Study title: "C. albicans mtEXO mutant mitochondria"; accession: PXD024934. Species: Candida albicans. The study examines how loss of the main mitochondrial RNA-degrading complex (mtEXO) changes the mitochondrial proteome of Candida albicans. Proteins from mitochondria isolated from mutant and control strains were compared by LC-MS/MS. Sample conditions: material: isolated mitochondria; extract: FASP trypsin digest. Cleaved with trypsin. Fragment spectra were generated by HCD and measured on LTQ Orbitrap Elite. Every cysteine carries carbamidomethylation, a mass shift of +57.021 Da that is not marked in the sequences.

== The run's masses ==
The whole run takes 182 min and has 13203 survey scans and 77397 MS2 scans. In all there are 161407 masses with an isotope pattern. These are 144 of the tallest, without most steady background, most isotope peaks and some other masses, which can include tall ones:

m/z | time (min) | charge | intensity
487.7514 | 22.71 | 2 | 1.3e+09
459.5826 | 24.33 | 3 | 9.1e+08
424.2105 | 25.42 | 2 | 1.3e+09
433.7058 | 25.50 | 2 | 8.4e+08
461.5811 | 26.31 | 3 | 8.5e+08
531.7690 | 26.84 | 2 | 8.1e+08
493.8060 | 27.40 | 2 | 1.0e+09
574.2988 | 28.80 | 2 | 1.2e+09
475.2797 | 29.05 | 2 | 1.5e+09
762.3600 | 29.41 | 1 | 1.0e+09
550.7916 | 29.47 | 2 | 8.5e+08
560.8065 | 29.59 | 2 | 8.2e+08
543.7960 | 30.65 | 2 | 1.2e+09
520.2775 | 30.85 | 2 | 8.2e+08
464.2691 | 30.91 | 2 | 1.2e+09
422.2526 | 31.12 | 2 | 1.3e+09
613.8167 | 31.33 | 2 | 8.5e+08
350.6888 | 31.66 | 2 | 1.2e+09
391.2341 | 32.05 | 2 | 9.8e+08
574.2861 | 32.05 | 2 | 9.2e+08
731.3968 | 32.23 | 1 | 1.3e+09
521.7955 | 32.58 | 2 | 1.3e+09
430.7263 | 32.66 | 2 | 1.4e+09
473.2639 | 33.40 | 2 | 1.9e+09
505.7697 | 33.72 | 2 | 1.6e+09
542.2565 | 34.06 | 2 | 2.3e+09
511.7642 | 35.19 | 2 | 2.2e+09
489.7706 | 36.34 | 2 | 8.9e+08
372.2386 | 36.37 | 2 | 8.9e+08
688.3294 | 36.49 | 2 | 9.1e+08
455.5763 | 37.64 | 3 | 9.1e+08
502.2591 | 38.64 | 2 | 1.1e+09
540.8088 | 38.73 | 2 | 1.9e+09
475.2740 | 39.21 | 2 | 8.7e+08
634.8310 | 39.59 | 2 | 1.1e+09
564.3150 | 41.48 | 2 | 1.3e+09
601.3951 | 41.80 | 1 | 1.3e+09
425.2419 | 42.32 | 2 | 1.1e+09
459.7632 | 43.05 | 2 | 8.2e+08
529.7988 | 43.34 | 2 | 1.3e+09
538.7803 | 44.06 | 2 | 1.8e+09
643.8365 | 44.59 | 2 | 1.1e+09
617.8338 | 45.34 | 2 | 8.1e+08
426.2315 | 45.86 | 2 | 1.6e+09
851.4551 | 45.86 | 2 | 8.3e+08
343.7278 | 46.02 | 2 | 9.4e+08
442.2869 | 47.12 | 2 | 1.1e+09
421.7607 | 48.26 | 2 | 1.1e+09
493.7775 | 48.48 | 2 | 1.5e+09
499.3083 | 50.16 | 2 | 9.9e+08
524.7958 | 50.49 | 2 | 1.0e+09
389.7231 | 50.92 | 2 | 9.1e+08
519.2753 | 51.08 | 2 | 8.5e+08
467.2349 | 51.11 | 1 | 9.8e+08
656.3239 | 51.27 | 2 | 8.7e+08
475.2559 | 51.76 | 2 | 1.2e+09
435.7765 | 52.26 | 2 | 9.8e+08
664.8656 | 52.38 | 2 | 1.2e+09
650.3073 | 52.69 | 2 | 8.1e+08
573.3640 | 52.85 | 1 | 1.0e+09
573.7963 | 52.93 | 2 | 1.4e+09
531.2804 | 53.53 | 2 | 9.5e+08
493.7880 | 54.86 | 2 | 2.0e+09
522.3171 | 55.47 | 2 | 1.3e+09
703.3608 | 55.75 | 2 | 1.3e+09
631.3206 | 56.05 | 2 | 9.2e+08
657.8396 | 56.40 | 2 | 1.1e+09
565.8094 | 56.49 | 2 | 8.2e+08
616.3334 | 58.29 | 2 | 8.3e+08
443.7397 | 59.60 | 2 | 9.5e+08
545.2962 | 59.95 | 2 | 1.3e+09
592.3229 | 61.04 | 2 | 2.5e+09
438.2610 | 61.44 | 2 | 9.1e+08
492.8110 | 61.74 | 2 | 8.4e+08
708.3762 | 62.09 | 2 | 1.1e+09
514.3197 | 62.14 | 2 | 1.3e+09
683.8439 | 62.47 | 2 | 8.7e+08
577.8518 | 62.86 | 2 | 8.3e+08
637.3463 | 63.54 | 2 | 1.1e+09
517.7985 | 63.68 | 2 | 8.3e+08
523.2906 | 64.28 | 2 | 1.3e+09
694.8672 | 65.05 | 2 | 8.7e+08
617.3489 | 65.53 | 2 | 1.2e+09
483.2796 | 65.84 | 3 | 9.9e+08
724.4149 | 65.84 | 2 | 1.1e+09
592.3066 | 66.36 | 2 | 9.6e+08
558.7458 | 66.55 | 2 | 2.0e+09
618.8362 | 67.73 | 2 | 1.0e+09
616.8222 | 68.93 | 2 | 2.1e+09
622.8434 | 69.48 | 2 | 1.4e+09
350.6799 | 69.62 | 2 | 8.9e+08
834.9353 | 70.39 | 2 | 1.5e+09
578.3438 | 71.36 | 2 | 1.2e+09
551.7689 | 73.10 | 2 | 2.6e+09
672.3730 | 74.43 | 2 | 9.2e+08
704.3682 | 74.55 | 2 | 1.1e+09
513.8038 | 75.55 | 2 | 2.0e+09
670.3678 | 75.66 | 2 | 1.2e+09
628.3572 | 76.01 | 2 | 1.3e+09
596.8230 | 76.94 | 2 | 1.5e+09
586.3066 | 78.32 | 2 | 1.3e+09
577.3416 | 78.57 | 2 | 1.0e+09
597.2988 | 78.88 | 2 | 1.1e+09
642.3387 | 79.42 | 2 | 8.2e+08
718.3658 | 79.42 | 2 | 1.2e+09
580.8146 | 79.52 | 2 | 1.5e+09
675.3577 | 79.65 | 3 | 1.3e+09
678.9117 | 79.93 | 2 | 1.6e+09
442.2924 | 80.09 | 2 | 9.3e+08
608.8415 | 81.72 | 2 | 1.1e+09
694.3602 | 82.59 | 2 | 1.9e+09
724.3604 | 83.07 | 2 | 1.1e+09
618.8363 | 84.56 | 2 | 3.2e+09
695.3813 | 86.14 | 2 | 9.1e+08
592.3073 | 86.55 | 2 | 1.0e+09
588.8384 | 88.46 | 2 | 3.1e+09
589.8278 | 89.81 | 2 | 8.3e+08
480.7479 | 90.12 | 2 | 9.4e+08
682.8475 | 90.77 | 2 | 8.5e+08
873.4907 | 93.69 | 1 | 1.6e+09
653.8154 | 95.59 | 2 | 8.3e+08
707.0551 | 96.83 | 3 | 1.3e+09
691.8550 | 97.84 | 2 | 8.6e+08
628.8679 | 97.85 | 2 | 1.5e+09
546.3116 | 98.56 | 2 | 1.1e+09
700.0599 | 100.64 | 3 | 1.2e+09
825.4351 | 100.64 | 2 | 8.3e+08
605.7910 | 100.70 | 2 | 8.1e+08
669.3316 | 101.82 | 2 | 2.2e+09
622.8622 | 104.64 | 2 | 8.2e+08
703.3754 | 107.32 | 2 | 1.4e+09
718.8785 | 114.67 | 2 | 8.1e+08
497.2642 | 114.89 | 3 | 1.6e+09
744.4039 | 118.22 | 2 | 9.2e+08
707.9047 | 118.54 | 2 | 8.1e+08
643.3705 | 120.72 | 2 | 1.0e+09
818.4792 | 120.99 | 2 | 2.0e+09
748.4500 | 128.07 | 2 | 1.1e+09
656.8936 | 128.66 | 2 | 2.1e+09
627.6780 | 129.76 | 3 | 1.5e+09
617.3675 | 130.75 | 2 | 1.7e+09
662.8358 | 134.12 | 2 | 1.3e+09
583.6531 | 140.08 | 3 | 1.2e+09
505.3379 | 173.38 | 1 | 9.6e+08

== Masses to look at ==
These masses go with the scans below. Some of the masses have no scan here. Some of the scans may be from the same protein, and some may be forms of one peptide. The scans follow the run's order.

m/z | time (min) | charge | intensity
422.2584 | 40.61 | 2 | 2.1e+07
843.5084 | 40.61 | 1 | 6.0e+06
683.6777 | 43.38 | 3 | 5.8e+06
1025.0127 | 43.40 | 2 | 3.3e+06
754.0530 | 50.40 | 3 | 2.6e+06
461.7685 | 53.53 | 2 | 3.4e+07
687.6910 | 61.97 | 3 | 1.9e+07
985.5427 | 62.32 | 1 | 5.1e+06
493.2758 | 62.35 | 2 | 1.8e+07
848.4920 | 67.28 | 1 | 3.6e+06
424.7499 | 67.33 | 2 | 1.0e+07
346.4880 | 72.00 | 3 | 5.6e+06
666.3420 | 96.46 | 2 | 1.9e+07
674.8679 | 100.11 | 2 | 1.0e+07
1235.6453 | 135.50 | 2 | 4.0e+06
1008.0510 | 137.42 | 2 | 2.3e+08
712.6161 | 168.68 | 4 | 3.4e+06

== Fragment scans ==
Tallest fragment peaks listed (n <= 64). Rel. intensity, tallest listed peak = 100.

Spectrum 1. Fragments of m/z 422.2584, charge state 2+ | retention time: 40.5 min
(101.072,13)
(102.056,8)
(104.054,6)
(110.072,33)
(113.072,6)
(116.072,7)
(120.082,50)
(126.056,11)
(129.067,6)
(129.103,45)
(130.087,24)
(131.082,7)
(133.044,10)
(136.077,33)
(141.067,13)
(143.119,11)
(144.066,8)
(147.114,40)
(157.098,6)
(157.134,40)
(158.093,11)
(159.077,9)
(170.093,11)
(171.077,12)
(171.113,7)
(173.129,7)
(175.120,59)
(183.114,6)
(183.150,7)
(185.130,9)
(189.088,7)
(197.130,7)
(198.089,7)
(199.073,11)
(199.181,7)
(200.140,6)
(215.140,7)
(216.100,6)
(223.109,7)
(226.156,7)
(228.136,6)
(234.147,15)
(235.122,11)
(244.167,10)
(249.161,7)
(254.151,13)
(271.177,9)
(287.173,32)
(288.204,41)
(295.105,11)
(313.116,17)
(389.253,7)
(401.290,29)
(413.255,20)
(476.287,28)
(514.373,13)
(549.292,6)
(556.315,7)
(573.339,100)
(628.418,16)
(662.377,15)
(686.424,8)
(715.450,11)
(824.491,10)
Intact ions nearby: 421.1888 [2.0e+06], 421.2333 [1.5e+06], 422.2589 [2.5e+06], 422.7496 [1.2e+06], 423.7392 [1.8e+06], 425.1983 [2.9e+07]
Hits:
1) QSNLIIR: 99%
Fragment annotation: [(175.120, "y1"), (288.204, "y2"), (401.290, "y3"), (413.255, "parent-H2O 2+"), (313.116, "b3-NH3"), (628.418, "y5"), (101.072, "a1"), (514.373, "y4"), (715.450, "y6"), (199.073, "b2-NH3"), (158.093, "y1-NH3"), (271.177, "y2-NH3"), (556.315, "b5"), (198.089, "b2-H2O"), (216.100, "b2")]

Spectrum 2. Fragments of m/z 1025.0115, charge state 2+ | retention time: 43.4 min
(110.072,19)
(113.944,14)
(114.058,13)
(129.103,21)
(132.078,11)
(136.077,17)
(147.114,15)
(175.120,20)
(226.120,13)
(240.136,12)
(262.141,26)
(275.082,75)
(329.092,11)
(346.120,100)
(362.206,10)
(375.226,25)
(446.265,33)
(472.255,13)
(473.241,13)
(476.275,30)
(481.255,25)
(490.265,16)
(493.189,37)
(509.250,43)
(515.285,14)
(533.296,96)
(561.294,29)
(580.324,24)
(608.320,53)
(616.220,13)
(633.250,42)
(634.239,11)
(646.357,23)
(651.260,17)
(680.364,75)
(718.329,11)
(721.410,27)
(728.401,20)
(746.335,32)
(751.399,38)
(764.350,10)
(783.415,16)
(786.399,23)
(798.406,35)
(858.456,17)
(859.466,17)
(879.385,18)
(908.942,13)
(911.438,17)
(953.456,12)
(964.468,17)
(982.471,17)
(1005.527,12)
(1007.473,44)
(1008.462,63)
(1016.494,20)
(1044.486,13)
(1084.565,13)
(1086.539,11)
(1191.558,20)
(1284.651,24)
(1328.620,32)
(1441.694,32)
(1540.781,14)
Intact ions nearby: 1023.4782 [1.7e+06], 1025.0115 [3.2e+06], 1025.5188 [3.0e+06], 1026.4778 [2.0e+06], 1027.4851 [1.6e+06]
Hits:
1) GSINHVIHFCTHGVQQSK: 99%
Fragment annotation: [(608.320, "b6"), (509.250, "b5"), (1328.620, "y11"), (1441.694, "y12"), (721.410, "b7"), (481.255, "a5"), (580.324, "a6"), (646.357, "y6"), (129.103, "y1-H2O"), (1191.558, "y10"), (1016.494, "parent-NH3 2+"), (110.072, "H immonium"), (858.456, "b8"), (859.466, "b8 isotope"), (783.415, "y7"), (490.265, "y4"), (147.114, "y1"), (1540.781, "y13"), (473.241, "y4-NH3"), (472.255, "y4-H2O"), (1044.486, "y9"), (240.136, "b3-H2O"), (1005.527, "b9"), (362.206, "y3")]

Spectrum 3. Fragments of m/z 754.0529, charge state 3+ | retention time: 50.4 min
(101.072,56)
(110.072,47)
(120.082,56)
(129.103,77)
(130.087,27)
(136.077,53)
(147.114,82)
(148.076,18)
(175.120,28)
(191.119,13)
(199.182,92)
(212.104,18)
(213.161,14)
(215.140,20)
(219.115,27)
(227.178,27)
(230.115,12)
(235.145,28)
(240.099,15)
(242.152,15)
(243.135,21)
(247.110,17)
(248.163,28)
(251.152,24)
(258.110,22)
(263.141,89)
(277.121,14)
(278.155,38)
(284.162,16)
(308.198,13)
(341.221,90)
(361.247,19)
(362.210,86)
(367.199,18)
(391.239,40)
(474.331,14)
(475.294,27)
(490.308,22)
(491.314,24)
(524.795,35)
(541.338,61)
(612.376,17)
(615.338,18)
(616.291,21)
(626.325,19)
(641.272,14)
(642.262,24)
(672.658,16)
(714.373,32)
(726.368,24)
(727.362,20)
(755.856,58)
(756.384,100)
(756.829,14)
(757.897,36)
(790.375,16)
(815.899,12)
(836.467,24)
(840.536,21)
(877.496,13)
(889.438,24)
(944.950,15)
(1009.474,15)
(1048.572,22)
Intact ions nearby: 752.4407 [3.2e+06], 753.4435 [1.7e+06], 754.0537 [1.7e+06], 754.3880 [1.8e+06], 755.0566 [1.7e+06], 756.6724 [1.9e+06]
Hits:
1) LIQEFDSPNTTHHHEILTK: 90%
Fragment annotation: [(199.182, "a2"), (362.210, "y6-NH3 2+"), (147.114, "y1"), (129.103, "y1-H2O"), (101.072, "Q immonium"), (120.082, "F immonium"), (110.072, "H immonium"), (757.897, "y13 2+"), (714.373, "y12 2+"), (248.163, "y2"), (130.087, "y1-NH3"), (227.178, "b2"), (361.247, "y3"), (944.950, "y16-NH3 2+"), (474.331, "y4"), (877.496, "y7")]

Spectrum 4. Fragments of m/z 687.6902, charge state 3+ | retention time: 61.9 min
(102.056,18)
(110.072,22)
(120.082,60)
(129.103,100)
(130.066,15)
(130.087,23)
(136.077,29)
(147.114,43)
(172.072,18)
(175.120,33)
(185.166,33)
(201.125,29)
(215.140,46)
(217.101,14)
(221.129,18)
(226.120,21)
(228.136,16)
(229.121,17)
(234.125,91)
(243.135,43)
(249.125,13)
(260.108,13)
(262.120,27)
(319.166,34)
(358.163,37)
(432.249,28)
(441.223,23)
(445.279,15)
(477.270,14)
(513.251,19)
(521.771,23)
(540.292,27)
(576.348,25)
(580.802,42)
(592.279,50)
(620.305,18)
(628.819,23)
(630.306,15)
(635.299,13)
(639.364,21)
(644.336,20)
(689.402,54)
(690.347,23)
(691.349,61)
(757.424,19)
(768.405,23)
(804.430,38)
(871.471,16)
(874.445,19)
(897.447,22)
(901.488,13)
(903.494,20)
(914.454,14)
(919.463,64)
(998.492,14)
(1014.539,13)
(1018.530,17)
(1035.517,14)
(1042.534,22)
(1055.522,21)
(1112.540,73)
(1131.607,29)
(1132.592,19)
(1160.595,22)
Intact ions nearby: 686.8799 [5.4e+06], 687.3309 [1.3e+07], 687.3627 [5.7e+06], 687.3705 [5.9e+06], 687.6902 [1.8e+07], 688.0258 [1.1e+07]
Hits:
1) KRTEELNGNVDIVCIGDK with an M+1 precursor: 90%
Fragment annotation: [(129.103, "y1-H2O"), (919.463, "y8"), (691.349, "y6"), (592.279, "y5"), (147.114, "y1"), (804.430, "y7"), (319.166, "y3"), (432.249, "y4"), (130.087, "y1-NH3"), (521.771, "b9 2+"), (628.819, "b11 2+"), (1042.534, "b9"), (644.336, "b5"), (757.424, "b6"), (620.305, "b11-NH3 2+"), (102.056, "E immonium"), (1018.530, "y9"), (871.471, "b7"), (1014.539, "a9")]

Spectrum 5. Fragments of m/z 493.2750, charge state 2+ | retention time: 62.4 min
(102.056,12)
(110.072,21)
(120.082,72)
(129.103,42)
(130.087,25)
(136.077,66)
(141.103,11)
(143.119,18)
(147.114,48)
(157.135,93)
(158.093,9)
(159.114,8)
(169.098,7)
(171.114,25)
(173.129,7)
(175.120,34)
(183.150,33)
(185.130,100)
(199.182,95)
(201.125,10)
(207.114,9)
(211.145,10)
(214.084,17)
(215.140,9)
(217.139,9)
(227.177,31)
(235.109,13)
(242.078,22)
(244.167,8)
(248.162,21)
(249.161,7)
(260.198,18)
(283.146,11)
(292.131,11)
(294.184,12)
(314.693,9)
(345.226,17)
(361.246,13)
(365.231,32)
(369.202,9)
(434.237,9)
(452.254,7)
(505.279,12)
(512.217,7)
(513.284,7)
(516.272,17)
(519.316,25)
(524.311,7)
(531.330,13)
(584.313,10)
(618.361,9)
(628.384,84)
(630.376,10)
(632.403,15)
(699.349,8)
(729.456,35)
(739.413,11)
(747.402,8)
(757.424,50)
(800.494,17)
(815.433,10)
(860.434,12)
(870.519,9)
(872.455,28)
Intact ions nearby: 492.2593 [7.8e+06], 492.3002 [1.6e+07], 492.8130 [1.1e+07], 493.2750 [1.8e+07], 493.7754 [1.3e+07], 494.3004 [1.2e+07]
Hits:
1) IGSGFYITK: 99%
Fragment annotation: [(120.082, "F immonium"), (136.077, "Y immonium"), (147.114, "y1"), (129.103, "y1-H2O"), (872.455, "y8"), (130.087, "y1-NH3"), (171.114, "b2"), (248.162, "y2"), (143.119, "a2"), (361.246, "y3"), (292.131, "internal-SGF"), (815.433, "y7"), (524.311, "y4")]
Looks chimeric with: IIEPSVGLR, 2+, precursor 492.30. Ions: y1 175.120, b2 227.177, y3 345.226, y5 531.330, y6 628.384, y7 757.424

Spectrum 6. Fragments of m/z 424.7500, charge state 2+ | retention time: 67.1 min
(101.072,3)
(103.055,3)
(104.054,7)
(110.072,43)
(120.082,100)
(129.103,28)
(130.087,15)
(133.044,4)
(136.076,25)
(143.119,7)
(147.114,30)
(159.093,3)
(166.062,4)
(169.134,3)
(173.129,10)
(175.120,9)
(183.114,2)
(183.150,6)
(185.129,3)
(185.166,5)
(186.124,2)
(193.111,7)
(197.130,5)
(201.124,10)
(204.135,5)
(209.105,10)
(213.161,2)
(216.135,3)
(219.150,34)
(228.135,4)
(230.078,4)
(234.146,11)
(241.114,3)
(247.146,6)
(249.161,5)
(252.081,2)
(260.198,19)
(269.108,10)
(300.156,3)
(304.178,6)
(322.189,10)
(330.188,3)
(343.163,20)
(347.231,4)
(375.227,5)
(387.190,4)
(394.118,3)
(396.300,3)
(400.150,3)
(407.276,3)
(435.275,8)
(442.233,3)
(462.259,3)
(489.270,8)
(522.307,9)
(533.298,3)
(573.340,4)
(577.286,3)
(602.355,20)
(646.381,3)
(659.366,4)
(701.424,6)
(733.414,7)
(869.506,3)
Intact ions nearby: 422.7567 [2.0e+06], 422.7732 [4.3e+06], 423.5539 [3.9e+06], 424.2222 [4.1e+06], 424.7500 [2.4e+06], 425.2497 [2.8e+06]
Hits:
1) FVINDLK: 99%
Fragment annotation: [(120.082, "F immonium"), (219.150, "a2"), (147.114, "y1"), (129.103, "y1-H2O"), (602.355, "y5"), (343.163, "internal-IND"), (260.198, "y2"), (130.087, "y1-NH3"), (489.270, "y4"), (247.146, "b2"), (701.424, "y6"), (375.227, "y3"), (185.166, "internal-VI-CO"), (230.078, "internal-ND"), (228.135, "internal-IN"), (442.233, "internal-VIND"), (213.161, "internal-VI")]
Looks chimeric with: MHMPLHSIFR, 3+, precursor 423.55. Ions: y1 175.120, b2 269.108, y2 322.189, b3 400.150, y3 435.275, y4 522.307, y5 659.366, y7 869.506

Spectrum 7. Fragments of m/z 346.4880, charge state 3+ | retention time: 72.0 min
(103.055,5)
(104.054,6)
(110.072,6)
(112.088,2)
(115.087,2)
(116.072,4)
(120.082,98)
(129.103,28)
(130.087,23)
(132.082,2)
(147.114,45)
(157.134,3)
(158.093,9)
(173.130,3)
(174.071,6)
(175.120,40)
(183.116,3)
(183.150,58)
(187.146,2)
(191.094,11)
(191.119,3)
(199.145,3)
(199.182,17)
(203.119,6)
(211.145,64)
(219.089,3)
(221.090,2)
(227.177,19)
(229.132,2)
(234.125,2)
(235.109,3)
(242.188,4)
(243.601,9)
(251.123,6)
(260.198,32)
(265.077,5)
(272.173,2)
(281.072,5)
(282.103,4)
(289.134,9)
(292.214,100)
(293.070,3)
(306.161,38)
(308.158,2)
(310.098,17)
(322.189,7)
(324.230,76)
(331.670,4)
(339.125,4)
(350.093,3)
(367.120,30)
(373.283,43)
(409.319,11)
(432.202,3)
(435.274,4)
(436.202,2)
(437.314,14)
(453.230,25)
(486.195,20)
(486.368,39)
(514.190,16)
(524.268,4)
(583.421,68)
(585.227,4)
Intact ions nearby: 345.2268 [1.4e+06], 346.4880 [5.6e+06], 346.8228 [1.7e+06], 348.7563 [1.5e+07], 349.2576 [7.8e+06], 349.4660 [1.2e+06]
Hits: none found

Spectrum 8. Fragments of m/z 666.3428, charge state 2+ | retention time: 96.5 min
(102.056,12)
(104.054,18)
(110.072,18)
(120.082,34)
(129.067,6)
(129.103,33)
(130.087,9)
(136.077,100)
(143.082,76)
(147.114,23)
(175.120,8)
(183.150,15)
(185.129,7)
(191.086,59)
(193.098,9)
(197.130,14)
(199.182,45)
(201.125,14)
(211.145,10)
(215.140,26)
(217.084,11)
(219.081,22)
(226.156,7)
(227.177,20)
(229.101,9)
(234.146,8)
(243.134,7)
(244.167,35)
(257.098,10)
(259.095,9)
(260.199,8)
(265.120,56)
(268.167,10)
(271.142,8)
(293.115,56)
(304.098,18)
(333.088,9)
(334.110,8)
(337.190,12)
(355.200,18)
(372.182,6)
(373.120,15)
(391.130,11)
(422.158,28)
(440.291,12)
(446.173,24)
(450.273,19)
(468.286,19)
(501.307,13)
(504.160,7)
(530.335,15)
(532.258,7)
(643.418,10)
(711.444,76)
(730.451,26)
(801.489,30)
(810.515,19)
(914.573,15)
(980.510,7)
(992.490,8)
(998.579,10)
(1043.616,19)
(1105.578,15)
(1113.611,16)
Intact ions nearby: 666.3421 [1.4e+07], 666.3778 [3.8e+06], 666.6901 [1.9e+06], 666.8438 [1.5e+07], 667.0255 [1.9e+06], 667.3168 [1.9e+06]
Hits:
1) SMDGMVPIGSLPK: 99%
Fragment annotation: [(711.444, "y7"), (191.086, "a2"), (244.167, "y2"), (129.103, "y1-H2O"), (147.114, "y1"), (219.081, "b2"), (468.286, "internal-PIGSL"), (810.515, "y8"), (104.054, "M immonium"), (355.200, "internal-PIGS"), (304.098, "internal-MDG"), (1113.611, "y11"), (373.120, "b4-H2O"), (501.307, "y5"), (391.130, "b4"), (268.167, "internal-PIG"), (998.579, "y10"), (130.087, "y1-NH3"), (334.110, "b3"), (226.156, "y2-H2O"), (504.160, "b5-H2O")]

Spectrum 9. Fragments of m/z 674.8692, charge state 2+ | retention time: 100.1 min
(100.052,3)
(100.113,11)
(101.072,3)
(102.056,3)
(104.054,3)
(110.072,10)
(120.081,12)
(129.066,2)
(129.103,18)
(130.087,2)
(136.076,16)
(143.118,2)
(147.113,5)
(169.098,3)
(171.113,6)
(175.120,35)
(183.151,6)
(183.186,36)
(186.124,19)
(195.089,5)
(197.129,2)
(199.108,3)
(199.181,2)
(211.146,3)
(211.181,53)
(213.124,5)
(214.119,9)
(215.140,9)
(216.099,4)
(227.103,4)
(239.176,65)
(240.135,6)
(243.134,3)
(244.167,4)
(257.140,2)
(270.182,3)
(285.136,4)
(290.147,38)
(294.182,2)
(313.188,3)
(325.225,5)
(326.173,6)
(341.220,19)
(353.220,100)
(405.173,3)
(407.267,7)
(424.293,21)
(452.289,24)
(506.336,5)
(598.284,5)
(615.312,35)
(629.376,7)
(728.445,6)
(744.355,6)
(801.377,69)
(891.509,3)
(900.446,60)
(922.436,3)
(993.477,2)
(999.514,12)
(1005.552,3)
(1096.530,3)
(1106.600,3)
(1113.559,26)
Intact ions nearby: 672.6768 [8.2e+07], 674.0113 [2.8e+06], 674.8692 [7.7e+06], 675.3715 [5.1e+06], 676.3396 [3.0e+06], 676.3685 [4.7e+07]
Hits:
1) ELTNYVQNLVR: 90%
Fragment annotation: [(175.120, "y1"), (136.076, "Y immonium"), (215.140, "a2"), (629.376, "y5"), (728.445, "y6"), (326.173, "b3-H2O"), (891.509, "y7"), (102.056, "a1"), (1005.552, "y8"), (1106.600, "y9"), (101.072, "Q immonium"), (243.134, "b2")]

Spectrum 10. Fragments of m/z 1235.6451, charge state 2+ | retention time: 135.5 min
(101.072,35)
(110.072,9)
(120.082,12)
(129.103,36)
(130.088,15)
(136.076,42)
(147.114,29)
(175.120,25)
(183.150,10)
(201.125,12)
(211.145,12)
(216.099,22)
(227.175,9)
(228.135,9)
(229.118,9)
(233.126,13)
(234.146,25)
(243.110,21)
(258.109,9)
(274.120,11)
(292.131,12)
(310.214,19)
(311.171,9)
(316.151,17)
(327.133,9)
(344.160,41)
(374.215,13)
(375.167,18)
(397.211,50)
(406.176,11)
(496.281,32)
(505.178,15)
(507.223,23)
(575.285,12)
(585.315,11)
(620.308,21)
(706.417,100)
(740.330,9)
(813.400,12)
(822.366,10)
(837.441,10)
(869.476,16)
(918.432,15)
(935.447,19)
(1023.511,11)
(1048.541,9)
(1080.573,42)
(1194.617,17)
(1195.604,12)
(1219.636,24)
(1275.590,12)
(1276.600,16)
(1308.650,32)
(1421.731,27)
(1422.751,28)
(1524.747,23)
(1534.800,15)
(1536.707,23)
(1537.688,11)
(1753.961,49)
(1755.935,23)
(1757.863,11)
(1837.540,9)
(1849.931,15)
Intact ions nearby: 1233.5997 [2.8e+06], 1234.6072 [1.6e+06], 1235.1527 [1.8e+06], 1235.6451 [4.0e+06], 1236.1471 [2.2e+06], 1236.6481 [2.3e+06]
Hits:
1) TNQYLSDLLINNPNYPIVYSK with an M+1 precursor: 99%
Fragment annotation: [(706.417, "y6"), (397.211, "y3"), (1080.573, "y9"), (136.076, "Y immonium"), (344.160, "b3"), (129.103, "y1-H2O"), (101.072, "Q immonium"), (1308.650, "y11"), (496.281, "y4"), (147.114, "y1"), (1421.731, "y12"), (234.146, "y2"), (507.223, "b4"), (216.099, "b2"), (243.110, "internal-NQ"), (620.308, "b5"), (935.447, "b8"), (310.214, "internal-PIV"), (375.167, "internal-PNY"), (316.151, "internal-LSD"), (1194.617, "y10"), (869.476, "y7"), (130.088, "y1-NH3"), (918.432, "b8-NH3"), (1534.800, "y13"), (201.125, "internal-LS"), (211.145, "internal-PI"), (292.131, "internal-QY"), (406.176, "internal-NQY"), (183.150, "internal-PI-CO"), (822.366, "b7"), (1048.541, "b9"), (327.133, "b3-NH3"), (229.118, "internal-DL"), (227.175, "internal-LL"), (228.135, "internal-IN")]

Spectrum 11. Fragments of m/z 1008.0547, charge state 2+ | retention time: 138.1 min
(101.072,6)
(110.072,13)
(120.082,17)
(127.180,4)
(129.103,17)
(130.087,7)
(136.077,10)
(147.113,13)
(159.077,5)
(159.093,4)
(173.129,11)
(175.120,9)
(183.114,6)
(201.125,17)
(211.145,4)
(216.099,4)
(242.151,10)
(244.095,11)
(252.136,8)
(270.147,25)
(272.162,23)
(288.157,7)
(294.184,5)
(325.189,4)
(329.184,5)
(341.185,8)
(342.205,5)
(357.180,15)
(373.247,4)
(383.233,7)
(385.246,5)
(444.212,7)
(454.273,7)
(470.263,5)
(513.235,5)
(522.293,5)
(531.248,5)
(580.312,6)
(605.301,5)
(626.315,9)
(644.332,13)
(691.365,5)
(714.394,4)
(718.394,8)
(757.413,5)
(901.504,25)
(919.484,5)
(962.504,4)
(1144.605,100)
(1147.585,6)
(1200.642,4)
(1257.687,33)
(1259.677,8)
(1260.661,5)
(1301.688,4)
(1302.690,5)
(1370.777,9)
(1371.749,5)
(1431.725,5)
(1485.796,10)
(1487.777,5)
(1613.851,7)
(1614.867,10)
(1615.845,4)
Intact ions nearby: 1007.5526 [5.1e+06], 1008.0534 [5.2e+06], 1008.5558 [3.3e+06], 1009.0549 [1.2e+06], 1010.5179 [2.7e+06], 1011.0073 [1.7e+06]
Hits:
1) SALLSLETDALPINTITDK: 90%
Fragment annotation: [(901.504, "y8"), (272.162, "b3"), (129.103, "y1-H2O"), (147.113, "y1"), (130.087, "y1-NH3"), (159.077, "b2"), (385.246, "b4"), (691.365, "y6"), (1200.642, "y11")]
Looks chimeric with: ISSIQDILPSLELSNQTR, 2+, precursor 1007.55. Ions: y1 175.120, b2 201.125, b3 288.157, y5 605.301, b6 644.332, b7 757.413, y10 1144.605, y11 1257.687, y12 1370.777, y13 1485.796, y14 1613.851

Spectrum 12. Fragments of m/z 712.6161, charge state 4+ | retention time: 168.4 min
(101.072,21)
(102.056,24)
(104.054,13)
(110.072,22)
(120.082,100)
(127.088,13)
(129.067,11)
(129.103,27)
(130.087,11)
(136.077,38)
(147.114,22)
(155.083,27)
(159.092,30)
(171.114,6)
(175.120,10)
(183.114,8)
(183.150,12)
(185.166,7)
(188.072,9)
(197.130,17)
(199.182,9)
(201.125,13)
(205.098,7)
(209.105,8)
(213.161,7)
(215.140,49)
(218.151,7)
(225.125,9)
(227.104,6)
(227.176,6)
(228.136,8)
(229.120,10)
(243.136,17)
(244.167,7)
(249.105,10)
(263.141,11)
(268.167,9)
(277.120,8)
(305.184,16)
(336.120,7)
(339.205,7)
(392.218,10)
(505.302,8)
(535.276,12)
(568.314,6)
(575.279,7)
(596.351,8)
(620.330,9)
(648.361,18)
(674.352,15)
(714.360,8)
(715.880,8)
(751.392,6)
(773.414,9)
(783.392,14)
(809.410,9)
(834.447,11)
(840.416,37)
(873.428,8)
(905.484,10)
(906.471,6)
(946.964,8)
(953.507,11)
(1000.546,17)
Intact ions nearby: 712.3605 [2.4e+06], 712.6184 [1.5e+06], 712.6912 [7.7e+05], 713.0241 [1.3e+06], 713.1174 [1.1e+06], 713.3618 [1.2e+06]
Hits: unassigned

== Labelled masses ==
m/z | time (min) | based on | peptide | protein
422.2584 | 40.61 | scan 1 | QSNLIIR | Aspartate/glutamate transporter (A0A1D8PQC0)
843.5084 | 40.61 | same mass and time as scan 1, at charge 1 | QSNLIIR | Aspartate/glutamate transporter (A0A1D8PQC0)
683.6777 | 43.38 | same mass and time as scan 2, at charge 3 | GSINHVIHFCTHGVQQSK | Aspartate/glutamate transporter (A0A1D8PQC0)
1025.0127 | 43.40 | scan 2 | GSINHVIHFCTHGVQQSK | Aspartate/glutamate transporter (A0A1D8PQC0)
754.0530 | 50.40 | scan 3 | LIQEFDSPNTTHHHEILTK | RRN3
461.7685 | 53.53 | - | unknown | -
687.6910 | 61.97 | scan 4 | KRTEELNGNVDIVCIGDK with an M+1 precursor | ATP3
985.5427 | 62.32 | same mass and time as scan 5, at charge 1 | IGSGFYITK | asparaginase (A0A1D8PU58)
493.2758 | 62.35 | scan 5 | IGSGFYITK | asparaginase (A0A1D8PU58)
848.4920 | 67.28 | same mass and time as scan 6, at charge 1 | FVINDLK | asparaginase (A0A1D8PU58)
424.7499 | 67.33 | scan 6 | FVINDLK | asparaginase (A0A1D8PU58)
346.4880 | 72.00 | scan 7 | unknown | -
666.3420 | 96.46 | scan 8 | SMDGMVPIGSLPK | asparaginase (A0A1D8PU58)
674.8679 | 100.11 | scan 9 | ELTNYVQNLVR | RRN3
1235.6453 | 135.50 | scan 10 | TNQYLSDLLINNPNYPIVYSK with an M+1 precursor | asparaginase (A0A1D8PU58)
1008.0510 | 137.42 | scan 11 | SALLSLETDALPINTITDK | RRN3
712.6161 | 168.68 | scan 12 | unknown | -

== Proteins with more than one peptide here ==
- Scans 1 and 2: 2 peptides of Aspartate/glutamate transporter (CAALFM_C604110WA, A0A1D8PQC0). These scans cover residues 244-250 and 314-331 of its 510 residues.
- Scans 3, 9 and 11: 3 peptides of rDNA-binding RNA polymerase I transcriptional factor (RRN3, Q59L42). These scans cover residues 39-57, 142-160 and 190-200 of its 556 residues.
- Scans 5, 6, 8 and 10: 4 peptides of asparaginase (CAALFM_CR10170CA, A0A1D8PU58). These scans cover residues 276-284, 367-373, 391-411 and 413-425 of its 484 residues.